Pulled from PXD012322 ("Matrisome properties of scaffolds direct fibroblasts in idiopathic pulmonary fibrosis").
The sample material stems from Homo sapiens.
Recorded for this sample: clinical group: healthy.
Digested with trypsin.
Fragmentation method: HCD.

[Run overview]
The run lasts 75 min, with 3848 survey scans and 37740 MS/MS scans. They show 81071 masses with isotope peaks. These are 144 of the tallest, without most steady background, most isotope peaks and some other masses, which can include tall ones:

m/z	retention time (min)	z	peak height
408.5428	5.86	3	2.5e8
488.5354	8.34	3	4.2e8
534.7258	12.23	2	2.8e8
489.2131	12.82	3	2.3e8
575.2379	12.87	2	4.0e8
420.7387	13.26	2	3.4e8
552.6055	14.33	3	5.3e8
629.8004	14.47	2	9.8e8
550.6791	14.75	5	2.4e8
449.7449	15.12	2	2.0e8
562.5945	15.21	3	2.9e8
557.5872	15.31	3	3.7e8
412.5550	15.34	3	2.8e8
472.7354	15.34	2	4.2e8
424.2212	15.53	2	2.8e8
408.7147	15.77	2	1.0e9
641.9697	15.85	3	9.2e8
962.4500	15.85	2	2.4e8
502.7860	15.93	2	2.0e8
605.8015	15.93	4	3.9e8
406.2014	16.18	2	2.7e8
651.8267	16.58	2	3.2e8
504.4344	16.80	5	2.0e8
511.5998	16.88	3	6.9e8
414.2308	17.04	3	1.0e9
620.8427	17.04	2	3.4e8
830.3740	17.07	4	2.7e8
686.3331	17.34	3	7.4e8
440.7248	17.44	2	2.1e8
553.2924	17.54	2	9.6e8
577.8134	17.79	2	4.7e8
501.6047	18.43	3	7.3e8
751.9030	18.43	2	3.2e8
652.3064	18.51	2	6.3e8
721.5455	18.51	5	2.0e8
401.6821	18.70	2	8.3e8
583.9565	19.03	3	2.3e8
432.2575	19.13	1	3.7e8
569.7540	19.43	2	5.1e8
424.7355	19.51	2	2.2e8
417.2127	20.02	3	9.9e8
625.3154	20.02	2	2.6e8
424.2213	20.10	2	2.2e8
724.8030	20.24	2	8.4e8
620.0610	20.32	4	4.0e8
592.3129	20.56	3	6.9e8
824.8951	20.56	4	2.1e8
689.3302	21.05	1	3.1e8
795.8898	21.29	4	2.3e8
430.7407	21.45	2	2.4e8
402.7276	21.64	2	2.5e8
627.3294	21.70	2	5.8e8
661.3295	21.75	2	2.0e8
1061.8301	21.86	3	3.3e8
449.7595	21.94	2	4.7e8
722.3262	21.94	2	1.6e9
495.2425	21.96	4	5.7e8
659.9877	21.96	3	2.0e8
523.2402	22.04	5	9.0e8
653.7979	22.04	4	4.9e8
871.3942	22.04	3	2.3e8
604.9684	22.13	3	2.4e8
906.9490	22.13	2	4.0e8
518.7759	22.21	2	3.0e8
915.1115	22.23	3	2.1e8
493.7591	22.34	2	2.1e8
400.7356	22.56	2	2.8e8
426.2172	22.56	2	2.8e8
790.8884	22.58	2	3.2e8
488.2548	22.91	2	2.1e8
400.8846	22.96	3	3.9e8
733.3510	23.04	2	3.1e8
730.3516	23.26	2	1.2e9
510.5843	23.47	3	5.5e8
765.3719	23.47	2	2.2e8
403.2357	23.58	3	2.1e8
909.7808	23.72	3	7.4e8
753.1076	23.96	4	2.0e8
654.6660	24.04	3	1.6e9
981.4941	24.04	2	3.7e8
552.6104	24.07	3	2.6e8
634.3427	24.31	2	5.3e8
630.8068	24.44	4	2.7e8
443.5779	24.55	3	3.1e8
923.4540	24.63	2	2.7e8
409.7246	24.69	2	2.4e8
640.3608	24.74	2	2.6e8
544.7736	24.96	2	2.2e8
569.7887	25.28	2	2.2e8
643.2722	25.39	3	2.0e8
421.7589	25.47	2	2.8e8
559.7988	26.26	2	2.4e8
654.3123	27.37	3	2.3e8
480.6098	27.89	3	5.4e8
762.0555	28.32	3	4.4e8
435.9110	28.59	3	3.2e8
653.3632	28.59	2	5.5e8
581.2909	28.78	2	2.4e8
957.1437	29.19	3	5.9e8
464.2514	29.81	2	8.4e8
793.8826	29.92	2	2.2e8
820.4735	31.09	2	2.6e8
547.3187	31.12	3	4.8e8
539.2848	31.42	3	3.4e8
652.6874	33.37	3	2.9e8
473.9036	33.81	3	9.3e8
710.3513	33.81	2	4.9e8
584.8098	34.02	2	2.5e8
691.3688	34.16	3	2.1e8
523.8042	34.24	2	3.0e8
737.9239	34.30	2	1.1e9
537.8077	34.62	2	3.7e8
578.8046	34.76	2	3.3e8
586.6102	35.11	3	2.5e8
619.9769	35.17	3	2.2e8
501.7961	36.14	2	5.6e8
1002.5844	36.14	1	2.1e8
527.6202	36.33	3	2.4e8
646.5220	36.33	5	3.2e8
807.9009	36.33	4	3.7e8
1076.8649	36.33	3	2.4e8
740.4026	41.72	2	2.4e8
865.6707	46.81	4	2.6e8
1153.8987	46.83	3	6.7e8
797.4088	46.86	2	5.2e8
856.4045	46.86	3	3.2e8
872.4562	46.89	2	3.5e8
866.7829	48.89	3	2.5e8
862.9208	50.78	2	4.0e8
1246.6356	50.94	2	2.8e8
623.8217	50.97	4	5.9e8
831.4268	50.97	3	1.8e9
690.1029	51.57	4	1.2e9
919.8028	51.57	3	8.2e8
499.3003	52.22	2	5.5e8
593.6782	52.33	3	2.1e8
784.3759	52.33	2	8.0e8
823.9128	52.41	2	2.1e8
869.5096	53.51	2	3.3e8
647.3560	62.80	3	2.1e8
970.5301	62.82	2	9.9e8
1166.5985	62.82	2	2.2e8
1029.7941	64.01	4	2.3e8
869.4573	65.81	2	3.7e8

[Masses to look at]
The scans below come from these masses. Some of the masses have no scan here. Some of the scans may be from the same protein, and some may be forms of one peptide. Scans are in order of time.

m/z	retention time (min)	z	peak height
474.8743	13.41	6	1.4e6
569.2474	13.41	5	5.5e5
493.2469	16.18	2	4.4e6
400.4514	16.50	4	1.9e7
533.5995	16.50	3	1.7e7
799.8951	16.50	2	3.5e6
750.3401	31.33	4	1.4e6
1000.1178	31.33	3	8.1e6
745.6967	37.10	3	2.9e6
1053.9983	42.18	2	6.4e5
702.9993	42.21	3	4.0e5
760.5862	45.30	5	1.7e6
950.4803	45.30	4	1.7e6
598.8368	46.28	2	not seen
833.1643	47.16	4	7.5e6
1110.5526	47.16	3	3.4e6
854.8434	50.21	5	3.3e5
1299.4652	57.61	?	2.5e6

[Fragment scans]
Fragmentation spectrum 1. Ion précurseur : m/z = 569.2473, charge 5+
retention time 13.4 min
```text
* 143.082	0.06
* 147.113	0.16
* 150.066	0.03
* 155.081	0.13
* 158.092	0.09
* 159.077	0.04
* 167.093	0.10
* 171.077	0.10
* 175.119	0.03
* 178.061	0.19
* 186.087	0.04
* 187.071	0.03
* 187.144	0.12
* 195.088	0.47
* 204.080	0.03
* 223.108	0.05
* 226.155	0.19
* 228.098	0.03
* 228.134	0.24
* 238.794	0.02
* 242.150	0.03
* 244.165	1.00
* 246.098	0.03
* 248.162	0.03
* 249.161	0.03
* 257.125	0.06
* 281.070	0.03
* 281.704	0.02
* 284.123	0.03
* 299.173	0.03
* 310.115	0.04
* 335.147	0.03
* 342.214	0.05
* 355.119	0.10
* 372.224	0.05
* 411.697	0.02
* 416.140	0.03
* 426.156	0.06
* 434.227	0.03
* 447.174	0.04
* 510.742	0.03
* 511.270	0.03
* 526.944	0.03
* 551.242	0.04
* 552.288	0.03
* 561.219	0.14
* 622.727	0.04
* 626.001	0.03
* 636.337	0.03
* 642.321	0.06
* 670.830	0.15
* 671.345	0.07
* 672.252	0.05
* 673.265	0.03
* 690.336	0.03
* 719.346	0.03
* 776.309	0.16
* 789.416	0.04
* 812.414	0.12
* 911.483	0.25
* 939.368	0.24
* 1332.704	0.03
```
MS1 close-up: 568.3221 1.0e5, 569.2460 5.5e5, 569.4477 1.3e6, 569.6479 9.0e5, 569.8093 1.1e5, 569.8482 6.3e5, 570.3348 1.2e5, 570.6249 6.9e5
Assignments:
- y1 +K, 147.113
- y2 +P, 244.165
- y6, 690.336
- b2 +GH, 195.088
- b3 +C(+57.02), 355.119
- b3^2, 178.061
- b4 +A, 426.156
- b11^2, 622.727
- y2-18, 226.155
- a2, 167.093
- int(GHD), 310.115
- int(HGHD), 447.174
Candidate: GHC(+57.02)ANSC(+57.02)ERGDTTTLYSQGGHGHDPK (prob. 0.90)
From: Latent-transforming growth factor beta-binding protein 2 (LTBP2, Q14767)

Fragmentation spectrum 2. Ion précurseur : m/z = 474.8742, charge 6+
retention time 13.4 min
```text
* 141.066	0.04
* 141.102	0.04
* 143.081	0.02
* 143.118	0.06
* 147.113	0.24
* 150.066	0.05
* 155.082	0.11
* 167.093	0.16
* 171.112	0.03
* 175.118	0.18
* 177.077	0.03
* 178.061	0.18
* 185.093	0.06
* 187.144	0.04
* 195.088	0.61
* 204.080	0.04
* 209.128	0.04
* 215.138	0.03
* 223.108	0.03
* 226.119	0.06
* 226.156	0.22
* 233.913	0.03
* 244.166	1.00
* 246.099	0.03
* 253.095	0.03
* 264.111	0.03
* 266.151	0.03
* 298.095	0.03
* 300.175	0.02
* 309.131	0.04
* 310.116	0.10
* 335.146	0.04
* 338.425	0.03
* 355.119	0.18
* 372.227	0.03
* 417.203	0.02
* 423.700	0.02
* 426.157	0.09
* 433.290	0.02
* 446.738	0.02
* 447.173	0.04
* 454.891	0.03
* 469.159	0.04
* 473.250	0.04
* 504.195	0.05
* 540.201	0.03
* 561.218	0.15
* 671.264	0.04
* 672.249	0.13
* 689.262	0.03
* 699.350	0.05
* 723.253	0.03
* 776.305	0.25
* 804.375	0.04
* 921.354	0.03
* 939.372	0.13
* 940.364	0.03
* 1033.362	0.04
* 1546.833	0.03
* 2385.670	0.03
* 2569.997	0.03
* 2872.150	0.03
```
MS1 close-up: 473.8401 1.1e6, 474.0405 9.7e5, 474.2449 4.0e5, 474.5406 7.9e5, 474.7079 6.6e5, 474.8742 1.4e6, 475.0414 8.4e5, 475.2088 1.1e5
Assignments:
- y1 +K, 147.113
- y2 +P, 244.166
- y5^3 +GHD, 185.093
- y8 +GGH, 804.375
- b2 +GH, 195.088
- b3 +C(+57.02), 355.119
- b3^2, 178.061
- b4 +A, 426.157
- b5 +N, 540.201
- y2-18, 226.156
- b2-18, 177.077
- a2, 167.093
- int(TL-28), 187.144
- int(TL), 215.138
- int(HD), 253.095
- int(HC(+57.02)), 298.095
- int(GGHG), 309.131
- int(GHD), 310.116
- int(HGHD), 447.173
Candidate: GHC(+57.02)ANSC(+57.02)ERGDTTTLYSQGGHGHDPK isolated at M+2 (prob. 0.90)
From: Latent-transforming growth factor beta-binding protein 2 (LTBP2, Q14767)

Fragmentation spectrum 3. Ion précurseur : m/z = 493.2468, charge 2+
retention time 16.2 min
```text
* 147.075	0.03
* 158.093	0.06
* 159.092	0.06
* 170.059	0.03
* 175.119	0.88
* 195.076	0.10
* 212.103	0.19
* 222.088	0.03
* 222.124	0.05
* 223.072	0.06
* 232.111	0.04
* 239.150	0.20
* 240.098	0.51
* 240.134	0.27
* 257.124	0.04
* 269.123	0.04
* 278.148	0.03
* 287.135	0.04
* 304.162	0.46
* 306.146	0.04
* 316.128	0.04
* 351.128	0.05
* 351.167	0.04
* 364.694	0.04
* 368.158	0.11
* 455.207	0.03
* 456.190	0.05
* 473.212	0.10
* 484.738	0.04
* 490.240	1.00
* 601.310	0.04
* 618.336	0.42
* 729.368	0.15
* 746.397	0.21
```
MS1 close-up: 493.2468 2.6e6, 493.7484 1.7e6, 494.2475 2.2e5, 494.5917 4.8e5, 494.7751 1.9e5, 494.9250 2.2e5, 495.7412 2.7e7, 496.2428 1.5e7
Assignments:
- y1 +R, 175.119
- y2 +E, 304.162
- y3 +W, 490.240
- y4 +K, 618.336
- y5 +Q, 746.397
- b2 +(-17.03)-QQ, 240.098
- b3 +Q, 368.158
- y1-17, 158.093
- y2-17, 287.135
- y3-17, 473.212
- y4-17, 601.310
- y5-17, 729.368
- y5-18^2, 364.694
- b2-18, 222.088
- b2-17, 223.072
- b3-17, 351.128
- a2, 212.103
- int(QQ), 257.124
- int(WE), 316.128
- imm W, 159.092
Candidate: (-17.03)-QQQKWER (prob. 0.99)
From: Serine protease 23 (PRSS23, O95084)

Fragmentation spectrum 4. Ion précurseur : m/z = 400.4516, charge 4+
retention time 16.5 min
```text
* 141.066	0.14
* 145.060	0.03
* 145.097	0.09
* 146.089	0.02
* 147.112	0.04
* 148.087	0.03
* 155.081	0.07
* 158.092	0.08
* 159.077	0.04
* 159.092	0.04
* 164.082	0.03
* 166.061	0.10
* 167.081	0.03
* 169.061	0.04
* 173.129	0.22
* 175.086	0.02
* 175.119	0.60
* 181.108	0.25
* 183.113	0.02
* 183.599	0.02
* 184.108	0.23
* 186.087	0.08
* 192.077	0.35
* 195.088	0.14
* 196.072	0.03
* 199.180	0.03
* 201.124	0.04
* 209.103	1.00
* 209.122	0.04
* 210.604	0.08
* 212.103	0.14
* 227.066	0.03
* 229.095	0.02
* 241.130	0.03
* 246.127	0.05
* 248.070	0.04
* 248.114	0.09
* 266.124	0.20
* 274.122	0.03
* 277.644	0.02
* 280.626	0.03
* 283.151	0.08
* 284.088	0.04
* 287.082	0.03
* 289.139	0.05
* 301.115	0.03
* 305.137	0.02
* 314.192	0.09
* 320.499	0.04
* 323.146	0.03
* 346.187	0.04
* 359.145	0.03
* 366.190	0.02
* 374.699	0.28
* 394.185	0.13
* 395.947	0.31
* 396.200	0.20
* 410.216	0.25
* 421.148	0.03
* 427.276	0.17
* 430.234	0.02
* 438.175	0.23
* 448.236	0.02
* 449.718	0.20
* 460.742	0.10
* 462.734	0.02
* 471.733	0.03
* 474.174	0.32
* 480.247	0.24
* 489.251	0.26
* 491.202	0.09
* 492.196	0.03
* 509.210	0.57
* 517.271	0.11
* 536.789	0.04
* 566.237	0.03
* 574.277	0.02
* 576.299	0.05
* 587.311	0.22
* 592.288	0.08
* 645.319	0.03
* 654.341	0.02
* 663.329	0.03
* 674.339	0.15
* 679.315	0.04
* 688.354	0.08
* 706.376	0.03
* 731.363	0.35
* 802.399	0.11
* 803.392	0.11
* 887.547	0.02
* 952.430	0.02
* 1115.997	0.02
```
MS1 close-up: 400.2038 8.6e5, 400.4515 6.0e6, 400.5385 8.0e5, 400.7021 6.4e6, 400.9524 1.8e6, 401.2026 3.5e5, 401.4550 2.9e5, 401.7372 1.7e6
Assignments:
- y1 +R, 175.119
- y5^2, 346.187
- y6^2 +G, 374.699
- y7^2 +A, 410.216
- y8^2 +T, 460.742
- y9^2 +G, 489.251
- b2 +AH, 209.103
- b3 +G, 266.124
- b4 +Q, 394.185
- b5 +D, 509.210
- b7 +LG, 679.315
- y1-17, 158.092
- y2-17, 314.192
- y3-17, 427.276
- y4-17, 587.311
- y5-17, 674.339
- y6-17, 731.363
- y7-17, 802.399
- y9-18^2, 480.247
- y10-18^2, 536.789
- b3-18, 248.114
- b5-18, 491.202
- a2, 181.108
- a4, 366.190
- p-18^4, 395.947
- int(GT-18), 141.066
- int(GS), 145.060
- int(GT), 159.077
- int(GQ), 186.087
- int(HG), 195.088
- int(C(+57.02)L-28), 246.127
- int(SC(+57.02)), 248.070
- int(C(+57.02)L), 274.122
- int(GQD), 301.115
- int(HGQ), 323.146
- int(HGQD), 438.175
- p-18^4 isotope, 396.200
Candidate: AHGQDLGTAGSC(+57.02)LRR (prob. 0.99)
From: Collagen alpha-5(IV) chain (COL4A5, P29400)

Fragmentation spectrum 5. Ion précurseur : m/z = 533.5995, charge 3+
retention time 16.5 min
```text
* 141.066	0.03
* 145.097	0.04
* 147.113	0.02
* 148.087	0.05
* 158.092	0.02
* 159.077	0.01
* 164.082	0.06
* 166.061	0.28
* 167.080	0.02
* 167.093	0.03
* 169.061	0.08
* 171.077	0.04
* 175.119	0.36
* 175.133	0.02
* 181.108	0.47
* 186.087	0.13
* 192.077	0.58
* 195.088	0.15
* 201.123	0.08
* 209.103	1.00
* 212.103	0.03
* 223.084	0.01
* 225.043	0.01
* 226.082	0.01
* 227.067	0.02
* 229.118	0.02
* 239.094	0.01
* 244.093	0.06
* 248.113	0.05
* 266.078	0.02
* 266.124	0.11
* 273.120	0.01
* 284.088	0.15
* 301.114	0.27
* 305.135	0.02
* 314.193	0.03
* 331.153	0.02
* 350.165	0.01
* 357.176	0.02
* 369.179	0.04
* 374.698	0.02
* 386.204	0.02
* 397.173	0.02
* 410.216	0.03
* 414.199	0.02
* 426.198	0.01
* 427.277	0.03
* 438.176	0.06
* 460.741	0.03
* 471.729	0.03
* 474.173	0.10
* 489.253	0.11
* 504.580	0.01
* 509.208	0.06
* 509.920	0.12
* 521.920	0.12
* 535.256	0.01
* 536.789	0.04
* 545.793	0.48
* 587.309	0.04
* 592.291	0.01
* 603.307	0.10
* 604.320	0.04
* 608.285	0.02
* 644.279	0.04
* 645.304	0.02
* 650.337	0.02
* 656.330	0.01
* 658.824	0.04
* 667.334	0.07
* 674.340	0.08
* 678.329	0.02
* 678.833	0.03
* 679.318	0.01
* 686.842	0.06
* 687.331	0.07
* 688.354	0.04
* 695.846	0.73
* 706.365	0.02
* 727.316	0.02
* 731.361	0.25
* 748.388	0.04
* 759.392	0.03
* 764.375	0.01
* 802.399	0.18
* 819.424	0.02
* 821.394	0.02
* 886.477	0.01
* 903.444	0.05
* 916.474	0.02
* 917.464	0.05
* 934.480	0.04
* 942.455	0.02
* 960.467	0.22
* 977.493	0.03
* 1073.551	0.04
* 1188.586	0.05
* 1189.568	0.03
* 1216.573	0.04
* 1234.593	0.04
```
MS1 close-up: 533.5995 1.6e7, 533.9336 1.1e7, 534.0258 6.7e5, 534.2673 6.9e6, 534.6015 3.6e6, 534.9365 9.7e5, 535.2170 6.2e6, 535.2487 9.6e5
Same neutral mass as scan 4, at another charge and at about the same time. The peaks in common include scan 4's b3, b5, b7, y1, y6^2, y7^2, y8^2 and y9^2.
Assignments:
- y1 +R, 175.119
- y6, 748.388
- y6^2, 374.698
- y7 +A, 819.424
- y7^2, 410.216
- y8^2 +T, 460.741
- y9 +G, 977.493
- y9^2, 489.253
- y10^2 +L, 545.793
- y11^2 +D, 603.307
- y12^2 +Q, 667.334
- y13^2 +G, 695.846
- y14^2 +H, 764.375
- y14^3, 509.920
- b2 +AH, 209.103
- b3 +G, 266.124
- b5 +QD, 509.208
- b7 +LG, 679.318
- y1-17, 158.092
- y2-17, 314.193
- y3-17, 427.277
- y4-17, 587.309
- y5-17, 674.340
- y6-17, 731.361
- y7-17, 802.399
- y8-17, 903.444
- y9-17, 960.467
- y10-17, 1073.551
- y10-18^2, 536.789
- y11-17, 1188.586
- y12-17^2, 658.824
- y13-18^2, 686.842
- y13-17^2, 687.331
- b3-18, 248.113
- b7-18^2, 331.153
- a2, 181.108
- int(GT-18), 141.066
- int(GT), 159.077
- int(HG-28), 167.093
- int(GQ), 186.087
- int(HG), 195.088
- int(DL-28), 201.123
- int(DL), 229.118
- int(QD), 244.093
- int(GQD), 301.114
- int(QDL), 357.176
- int(GQDL), 414.199
- int(HGQD), 438.176
Candidate: AHGQDLGTAGSC(+57.02)LRR (prob. 0.99)
From: Collagen alpha-5(IV) chain (COL4A5, P29400)

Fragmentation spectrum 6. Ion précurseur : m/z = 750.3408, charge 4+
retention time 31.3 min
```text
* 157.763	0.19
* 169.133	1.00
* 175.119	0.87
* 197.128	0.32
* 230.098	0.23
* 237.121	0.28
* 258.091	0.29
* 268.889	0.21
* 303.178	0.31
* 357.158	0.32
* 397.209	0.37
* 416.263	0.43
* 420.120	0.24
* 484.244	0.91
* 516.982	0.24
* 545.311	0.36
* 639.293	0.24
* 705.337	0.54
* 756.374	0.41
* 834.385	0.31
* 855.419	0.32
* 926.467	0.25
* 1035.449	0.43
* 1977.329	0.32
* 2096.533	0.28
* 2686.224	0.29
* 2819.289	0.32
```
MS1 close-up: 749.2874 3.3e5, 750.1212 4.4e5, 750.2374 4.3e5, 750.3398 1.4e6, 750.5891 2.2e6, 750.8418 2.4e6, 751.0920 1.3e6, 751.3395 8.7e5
Assignments:
- y1 +R, 175.119
- y2 +Q, 303.178
- y3 +L, 416.263
- y4 +E, 545.311
- y5 +C(+57.02), 705.337
- y6 +E, 834.385
- y8 +SN, 1035.449
- b7, 756.374
- b9 +VA, 926.467
- b6-18, 639.293
- int(PV-28), 169.133
- int(PV), 197.128
- int(PC(+57.02)-28), 230.098
- int(PC(+57.02)), 258.091
- int(PVC(+57.02)), 357.158
- int(C(+57.02)GSD), 420.120
Candidate: KSPC(+57.02)PSVVAPVC(+57.02)GSDASTYSNEC(+57.02)ELQR (prob. 0.90)
From: Agrin (AGRN, O00468)

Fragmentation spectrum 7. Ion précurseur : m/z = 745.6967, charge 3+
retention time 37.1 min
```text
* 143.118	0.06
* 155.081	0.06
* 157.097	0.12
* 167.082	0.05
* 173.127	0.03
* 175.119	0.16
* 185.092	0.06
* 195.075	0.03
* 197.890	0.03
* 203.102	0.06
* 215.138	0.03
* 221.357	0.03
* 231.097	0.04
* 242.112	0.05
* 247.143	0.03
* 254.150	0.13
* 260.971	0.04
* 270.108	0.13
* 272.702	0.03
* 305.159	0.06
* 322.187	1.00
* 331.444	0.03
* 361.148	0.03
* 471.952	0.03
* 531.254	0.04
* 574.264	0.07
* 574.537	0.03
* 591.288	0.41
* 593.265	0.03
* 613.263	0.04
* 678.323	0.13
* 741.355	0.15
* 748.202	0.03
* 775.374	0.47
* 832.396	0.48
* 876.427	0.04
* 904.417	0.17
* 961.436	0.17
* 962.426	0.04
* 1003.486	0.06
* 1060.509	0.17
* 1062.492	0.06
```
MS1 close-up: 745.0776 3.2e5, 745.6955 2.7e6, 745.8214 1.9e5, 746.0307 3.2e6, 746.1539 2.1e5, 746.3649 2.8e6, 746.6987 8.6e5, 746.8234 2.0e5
Assignments:
- y1 +R, 175.119
- y2 +F, 322.187
- y5 +PGD, 591.288
- y6 +S, 678.323
- y7 +P, 775.374
- y8 +G, 832.396
- y9 +E, 961.436
- y10 +T, 1062.492
- b6, 741.355
- b7 +Y, 904.417
- b8 +V, 1003.486
- b9 +G, 1060.509
- y2-17, 305.159
- y5-17, 574.264
- a7, 876.427
- int(GP), 155.081
- int(VG), 157.097
- int(PS-18), 167.082
- int(PS), 185.092
- int(TE-28), 203.102
- int(LT), 215.138
- int(TE), 231.097
- int(GPS), 242.112
- int(PGD), 270.108
Candidate: KYNTYAYVGLTEGPSPGDFR (prob. 0.99)
From: Pulmonary surfactant-associated protein A1 (SFTPA1, Q8IWL2) (or a close relative)

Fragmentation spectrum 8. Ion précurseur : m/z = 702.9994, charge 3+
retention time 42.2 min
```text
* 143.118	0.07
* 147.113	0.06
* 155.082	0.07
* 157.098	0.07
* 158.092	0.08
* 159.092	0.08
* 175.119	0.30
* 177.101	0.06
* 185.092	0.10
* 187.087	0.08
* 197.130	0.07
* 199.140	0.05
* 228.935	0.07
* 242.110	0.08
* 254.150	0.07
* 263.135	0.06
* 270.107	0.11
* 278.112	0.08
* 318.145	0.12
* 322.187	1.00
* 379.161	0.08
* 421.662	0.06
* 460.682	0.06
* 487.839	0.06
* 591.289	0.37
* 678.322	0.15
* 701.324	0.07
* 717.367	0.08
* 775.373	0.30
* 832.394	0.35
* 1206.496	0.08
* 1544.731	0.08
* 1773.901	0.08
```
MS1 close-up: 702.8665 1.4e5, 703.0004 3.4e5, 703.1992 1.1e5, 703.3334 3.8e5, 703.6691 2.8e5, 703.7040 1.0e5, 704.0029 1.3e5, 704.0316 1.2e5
Relative to scan 7, the neutral mass is about 128.09 Da lighter. Recurring here: that scan's y1, y2, y5, y6, y7 and y8.
Assignments:
- y1 +R, 175.119
- y2 +F, 322.187
- y5 +PGD, 591.289
- y6 +S, 678.322
- y7 +P, 775.373
- y8 +G, 832.394
- b2 +YN, 278.112
- b3 +T, 379.161
- y1-17, 158.092
- int(GP), 155.082
- int(VG), 157.098
- int(PS), 185.092
- int(PGD), 270.107
Candidate: YNTYAYVGLTEGPSPGDFR (prob. 0.90)
From: Pulmonary surfactant-associated protein A1 (SFTPA1, Q8IWL2) (or a close relative)

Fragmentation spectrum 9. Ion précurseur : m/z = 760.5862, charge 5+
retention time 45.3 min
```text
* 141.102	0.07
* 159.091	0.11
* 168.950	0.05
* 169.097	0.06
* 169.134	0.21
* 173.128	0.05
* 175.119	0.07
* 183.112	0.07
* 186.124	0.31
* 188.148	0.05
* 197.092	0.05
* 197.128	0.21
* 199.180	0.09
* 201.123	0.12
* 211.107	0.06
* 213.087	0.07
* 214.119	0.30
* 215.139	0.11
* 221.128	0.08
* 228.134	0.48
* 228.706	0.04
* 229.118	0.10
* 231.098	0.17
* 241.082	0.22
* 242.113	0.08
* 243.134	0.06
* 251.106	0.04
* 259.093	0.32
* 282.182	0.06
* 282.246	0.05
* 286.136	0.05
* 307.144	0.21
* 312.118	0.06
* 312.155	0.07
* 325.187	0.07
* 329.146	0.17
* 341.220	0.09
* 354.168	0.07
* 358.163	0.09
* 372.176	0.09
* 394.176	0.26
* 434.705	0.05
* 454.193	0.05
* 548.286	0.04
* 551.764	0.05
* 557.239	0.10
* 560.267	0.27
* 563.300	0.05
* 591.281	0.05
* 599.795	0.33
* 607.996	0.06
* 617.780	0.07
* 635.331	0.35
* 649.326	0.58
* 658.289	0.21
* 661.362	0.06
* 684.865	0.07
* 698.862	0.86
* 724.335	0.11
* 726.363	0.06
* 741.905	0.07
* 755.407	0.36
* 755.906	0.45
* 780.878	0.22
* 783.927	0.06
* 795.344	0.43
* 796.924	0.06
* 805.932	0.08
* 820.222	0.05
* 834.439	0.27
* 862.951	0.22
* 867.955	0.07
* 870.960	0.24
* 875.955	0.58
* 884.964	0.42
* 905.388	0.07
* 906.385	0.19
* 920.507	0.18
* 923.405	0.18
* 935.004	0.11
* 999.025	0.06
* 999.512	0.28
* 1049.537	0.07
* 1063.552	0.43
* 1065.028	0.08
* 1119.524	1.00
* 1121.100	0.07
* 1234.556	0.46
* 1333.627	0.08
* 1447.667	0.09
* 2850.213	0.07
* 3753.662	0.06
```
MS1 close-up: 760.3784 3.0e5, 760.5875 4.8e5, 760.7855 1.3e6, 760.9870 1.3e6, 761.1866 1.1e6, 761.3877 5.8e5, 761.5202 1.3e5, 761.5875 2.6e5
Assignments:
- y2 +C(+57.02)K, 307.144
- y3 +S, 394.176
- y4 +Y, 557.239
- y5 +T, 658.289
- y6 +H, 795.344
- y7 +Q, 923.405
- y9 +PV, 1119.524
- y9^2, 560.267
- y10 +D, 1234.556
- y10^2, 617.780
- y11 +V, 1333.627
- y12 +N, 1447.667
- y12^2, 724.335
- y13^2 +L, 780.878
- b6, 755.407
- b10^2, 599.795
- b11^2 +V, 649.326
- b12^2 +V, 698.862
- b14^2 +LT, 805.932
- b15^2 +G, 834.439
- b16^2 +T, 884.964
- b18^2 +VE, 999.025
- b19^2 +E, 1063.552
- y7-18, 905.388
- y7-17, 906.385
- b10-17^2, 591.281
- b14-18^2, 796.924
- b16-18^2, 875.955
- int(PV-28), 169.134
- int(TV-28), 173.128
- int(TV-18), 183.112
- int(NV-28), 186.124
- int(PV), 197.128
- int(TV), 201.123
- int(VE-18), 211.107
- int(DP), 213.087
- int(NV), 214.119
- int(LT), 215.139
- int(LN), 228.134
- int(VE), 229.118
- int(EE-28), 231.098
- int(EE-18), 241.082
- int(LE), 243.134
- int(EE), 259.093
- int(VDP), 312.155
- int(PVQ), 325.187
- int(NVD), 329.146
- int(ILN), 341.220
- int(EEI-18), 354.168
- int(VEE), 358.163
- int(EEI), 372.176
- int(PVQHTY), 726.363
Candidate: ALERREEEANVVLTGTVEEILNVDPVQHTYSC(+57.02)K (prob. 0.99)
From: Agrin (AGRN, O00468)

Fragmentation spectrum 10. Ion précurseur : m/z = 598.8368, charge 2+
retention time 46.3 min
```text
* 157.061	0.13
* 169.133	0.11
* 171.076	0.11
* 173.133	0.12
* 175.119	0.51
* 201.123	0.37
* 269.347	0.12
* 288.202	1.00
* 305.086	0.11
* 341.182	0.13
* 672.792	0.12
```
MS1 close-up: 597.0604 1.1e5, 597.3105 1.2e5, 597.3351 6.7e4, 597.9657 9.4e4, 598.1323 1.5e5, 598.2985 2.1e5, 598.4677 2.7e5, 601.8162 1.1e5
Assignments:
- y1 +R, 175.119
- y2 +I, 288.202
- b2 +LS, 201.123
Candidate: LSDPPKAEAIR (prob. 0.90)
From: N-lysine methyltransferase SMYD2 (SMYD2, Q9NRG4)

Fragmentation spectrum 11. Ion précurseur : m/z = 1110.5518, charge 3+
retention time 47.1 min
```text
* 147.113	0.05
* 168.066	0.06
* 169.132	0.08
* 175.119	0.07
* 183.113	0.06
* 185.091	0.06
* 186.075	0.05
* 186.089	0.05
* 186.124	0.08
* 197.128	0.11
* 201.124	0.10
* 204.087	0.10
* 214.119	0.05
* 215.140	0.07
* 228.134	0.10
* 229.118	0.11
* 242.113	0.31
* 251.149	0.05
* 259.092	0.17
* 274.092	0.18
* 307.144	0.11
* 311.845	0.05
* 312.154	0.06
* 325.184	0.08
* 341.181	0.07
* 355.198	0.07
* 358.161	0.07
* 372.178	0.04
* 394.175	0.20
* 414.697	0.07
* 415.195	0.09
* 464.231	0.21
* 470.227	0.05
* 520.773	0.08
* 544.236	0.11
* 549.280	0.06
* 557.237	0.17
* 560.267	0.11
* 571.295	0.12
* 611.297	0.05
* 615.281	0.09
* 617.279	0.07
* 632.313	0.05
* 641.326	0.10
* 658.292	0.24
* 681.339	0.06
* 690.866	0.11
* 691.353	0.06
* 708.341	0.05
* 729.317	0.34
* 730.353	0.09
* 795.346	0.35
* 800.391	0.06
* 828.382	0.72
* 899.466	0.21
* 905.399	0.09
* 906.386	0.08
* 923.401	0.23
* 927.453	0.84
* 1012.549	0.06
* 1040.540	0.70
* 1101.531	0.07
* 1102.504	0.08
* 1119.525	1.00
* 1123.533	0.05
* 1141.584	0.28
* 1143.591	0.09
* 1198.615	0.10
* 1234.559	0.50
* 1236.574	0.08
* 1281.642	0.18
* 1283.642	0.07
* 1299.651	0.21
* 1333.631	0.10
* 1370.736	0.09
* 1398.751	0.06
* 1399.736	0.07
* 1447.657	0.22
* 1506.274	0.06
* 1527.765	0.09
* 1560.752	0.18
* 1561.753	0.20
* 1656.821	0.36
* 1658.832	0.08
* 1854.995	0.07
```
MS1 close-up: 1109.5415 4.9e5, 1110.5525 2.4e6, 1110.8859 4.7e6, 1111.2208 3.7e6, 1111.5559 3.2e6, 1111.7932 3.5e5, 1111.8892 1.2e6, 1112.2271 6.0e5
Relative to scan 9, this peptide measures about 469.26 Da lighter. Recurring here: that scan's y5, y6, y7, y9, y9^2, y10, y11 and y12. Moved by the same mass, divided by the ion's charge: that scan's b11^2 to 414.697 (b7^2 here), b12^2 to 464.231 (b8^2 here), b14^2 to 571.295 (b10^2 here).
Assignments:
- y1 +K, 147.113
- y2 +C(+57.02), 307.144
- y3 +S, 394.175
- y4 +Y, 557.237
- y5 +T, 658.292
- y6 +H, 795.346
- y7 +Q, 923.401
- y9 +PV, 1119.525
- y9^2, 560.267
- y10 +D, 1234.559
- y11 +V, 1333.631
- y12 +N, 1447.657
- y13 +L, 1560.752
- b3 +REE, 415.195
- b4 +E, 544.236
- b5 +A, 615.281
- b6 +N, 729.317
- b7 +V, 828.382
- b7^2, 414.697
- b8 +V, 927.453
- b8^2, 464.231
- b9 +L, 1040.540
- b9^2, 520.773
- b10 +T, 1141.584
- b10^2, 571.295
- b11 +G, 1198.615
- b12 +T, 1299.651
- b14 +VE, 1527.765
- b15 +E, 1656.821
- y7-18, 905.399
- y7-17, 906.386
- y9-17, 1102.504
- b12-18, 1281.642
- b12-18^2, 641.326
- b13-18^2, 690.866
- b13-17^2, 691.353
- a7, 800.391
- a9, 1012.549
- int(PV-28), 169.132
- int(TV-18), 183.113
- int(AN), 186.089
- int(NV-28), 186.124
- int(PV), 197.128
- int(TV), 201.124
- int(NV), 214.119
- int(LT), 215.140
- int(LN), 228.134
- int(VE), 229.118
- int(EE), 259.092
- int(VDP), 312.154
- int(VEE), 358.161
- int(EEI), 372.178
- y13 isotope, 1561.753
Candidate: REEEANVVLTGTVEEILNVDPVQHTYSC(+57.02)K (prob. 0.99)
From: Agrin (AGRN, O00468)

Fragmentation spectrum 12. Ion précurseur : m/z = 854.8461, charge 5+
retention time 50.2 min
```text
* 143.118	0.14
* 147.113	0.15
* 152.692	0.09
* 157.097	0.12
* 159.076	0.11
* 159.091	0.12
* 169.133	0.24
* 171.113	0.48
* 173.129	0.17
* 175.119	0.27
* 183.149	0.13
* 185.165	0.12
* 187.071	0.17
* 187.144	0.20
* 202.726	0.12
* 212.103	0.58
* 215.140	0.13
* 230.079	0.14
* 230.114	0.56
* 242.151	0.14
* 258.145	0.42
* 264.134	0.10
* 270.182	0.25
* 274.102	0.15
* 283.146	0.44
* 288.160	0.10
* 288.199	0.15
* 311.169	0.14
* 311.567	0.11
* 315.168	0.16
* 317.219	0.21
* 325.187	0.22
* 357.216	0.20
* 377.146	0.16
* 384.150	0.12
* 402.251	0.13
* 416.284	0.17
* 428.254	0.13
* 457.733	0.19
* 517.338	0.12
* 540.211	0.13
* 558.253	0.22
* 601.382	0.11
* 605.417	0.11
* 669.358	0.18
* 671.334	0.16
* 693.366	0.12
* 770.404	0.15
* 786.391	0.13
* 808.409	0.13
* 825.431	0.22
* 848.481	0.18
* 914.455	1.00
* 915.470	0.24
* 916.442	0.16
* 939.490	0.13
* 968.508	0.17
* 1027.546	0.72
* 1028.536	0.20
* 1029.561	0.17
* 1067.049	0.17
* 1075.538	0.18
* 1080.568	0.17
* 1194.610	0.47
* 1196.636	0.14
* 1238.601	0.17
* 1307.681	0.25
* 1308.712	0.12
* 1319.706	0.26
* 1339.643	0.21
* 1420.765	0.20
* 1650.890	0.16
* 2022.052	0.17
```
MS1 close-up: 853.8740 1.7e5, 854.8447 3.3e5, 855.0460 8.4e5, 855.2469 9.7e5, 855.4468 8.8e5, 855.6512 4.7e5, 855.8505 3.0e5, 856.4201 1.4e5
Assignments:
- y1 +K, 147.113
- y3 +GL, 317.219
- y4 +V, 416.284
- y5 +T, 517.338
- y8 +GHH, 848.481
- y10 +TM, 1080.568
- y11 +N, 1194.610
- y12 +L, 1307.681
- y13 +L, 1420.765
- y15^2 +TQ, 825.431
- y17^2 +EV, 939.490
- y19 +SG, 2022.052
- y20^2 +Q, 1075.538
- b2 +TG, 159.076
- b3 +V, 258.145
- b4 +V, 357.216
- b8, 786.391
- b9 +Q, 914.455
- b9^2, 457.733
- b10 +I, 1027.546
- y20-17^2, 1067.049
- b14-18^2, 669.358
- int(GAT-18), 212.103
- int(GAT), 230.114
- int(IVG), 270.182
- int(SGE), 274.102
- int(KEG), 315.168
- int(FDN), 377.146
- int(YFDN), 540.211
Candidate: TGVVKEGDQIVGATIYFDNLQSGEVTQLLNTMGHHTVGLK (prob. 0.90)
From: Neuroblast differentiation-associated protein AHNAK (AHNAK, Q09666)

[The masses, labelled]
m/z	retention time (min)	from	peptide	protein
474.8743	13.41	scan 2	GHC(+57.02)ANSC(+57.02)ERGDTTTLYSQGGHGHDPK isolated at M+2	LTBP2
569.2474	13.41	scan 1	GHC(+57.02)ANSC(+57.02)ERGDTTTLYSQGGHGHDPK	LTBP2
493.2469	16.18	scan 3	(-17.03)-QQQKWER	PRSS23
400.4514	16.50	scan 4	AHGQDLGTAGSC(+57.02)LRR	COL4A5
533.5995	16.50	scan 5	AHGQDLGTAGSC(+57.02)LRR	COL4A5
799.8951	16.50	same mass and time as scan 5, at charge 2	AHGQDLGTAGSC(+57.02)LRR	COL4A5
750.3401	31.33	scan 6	KSPC(+57.02)PSVVAPVC(+57.02)GSDASTYSNEC(+57.02)ELQR	AGRN
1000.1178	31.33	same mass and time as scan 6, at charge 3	KSPC(+57.02)PSVVAPVC(+57.02)GSDASTYSNEC(+57.02)ELQR	AGRN
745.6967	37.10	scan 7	KYNTYAYVGLTEGPSPGDFR	SFTPA1 (or a close relative)
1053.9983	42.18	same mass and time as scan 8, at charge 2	YNTYAYVGLTEGPSPGDFR	SFTPA1 (or a close relative)
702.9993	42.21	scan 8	YNTYAYVGLTEGPSPGDFR	SFTPA1 (or a close relative)
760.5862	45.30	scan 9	ALERREEEANVVLTGTVEEILNVDPVQHTYSC(+57.02)K	AGRN
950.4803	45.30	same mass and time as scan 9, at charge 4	ALERREEEANVVLTGTVEEILNVDPVQHTYSC(+57.02)K	AGRN
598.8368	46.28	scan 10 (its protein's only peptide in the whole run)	LSDPPKAEAIR	SMYD2 (rests on one peptide)
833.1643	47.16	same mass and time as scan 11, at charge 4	REEEANVVLTGTVEEILNVDPVQHTYSC(+57.02)K	AGRN
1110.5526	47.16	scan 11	REEEANVVLTGTVEEILNVDPVQHTYSC(+57.02)K	AGRN
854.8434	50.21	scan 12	TGVVKEGDQIVGATIYFDNLQSGEVTQLLNTMGHHTVGLK	AHNAK
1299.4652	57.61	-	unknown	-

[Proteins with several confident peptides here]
- Scans 6, 9 and 11: 3 peptides of Agrin (AGRN, O00468). These scans cover residues 35-67 and 199-225 of its 2068 residues.
- Scans 7 and 8: 2 peptides of Pulmonary surfactant-associated protein A1 (SFTPA1, Q8IWL2). These scans cover residues 180-199 of its 248 residues. Each could also come from a close relative.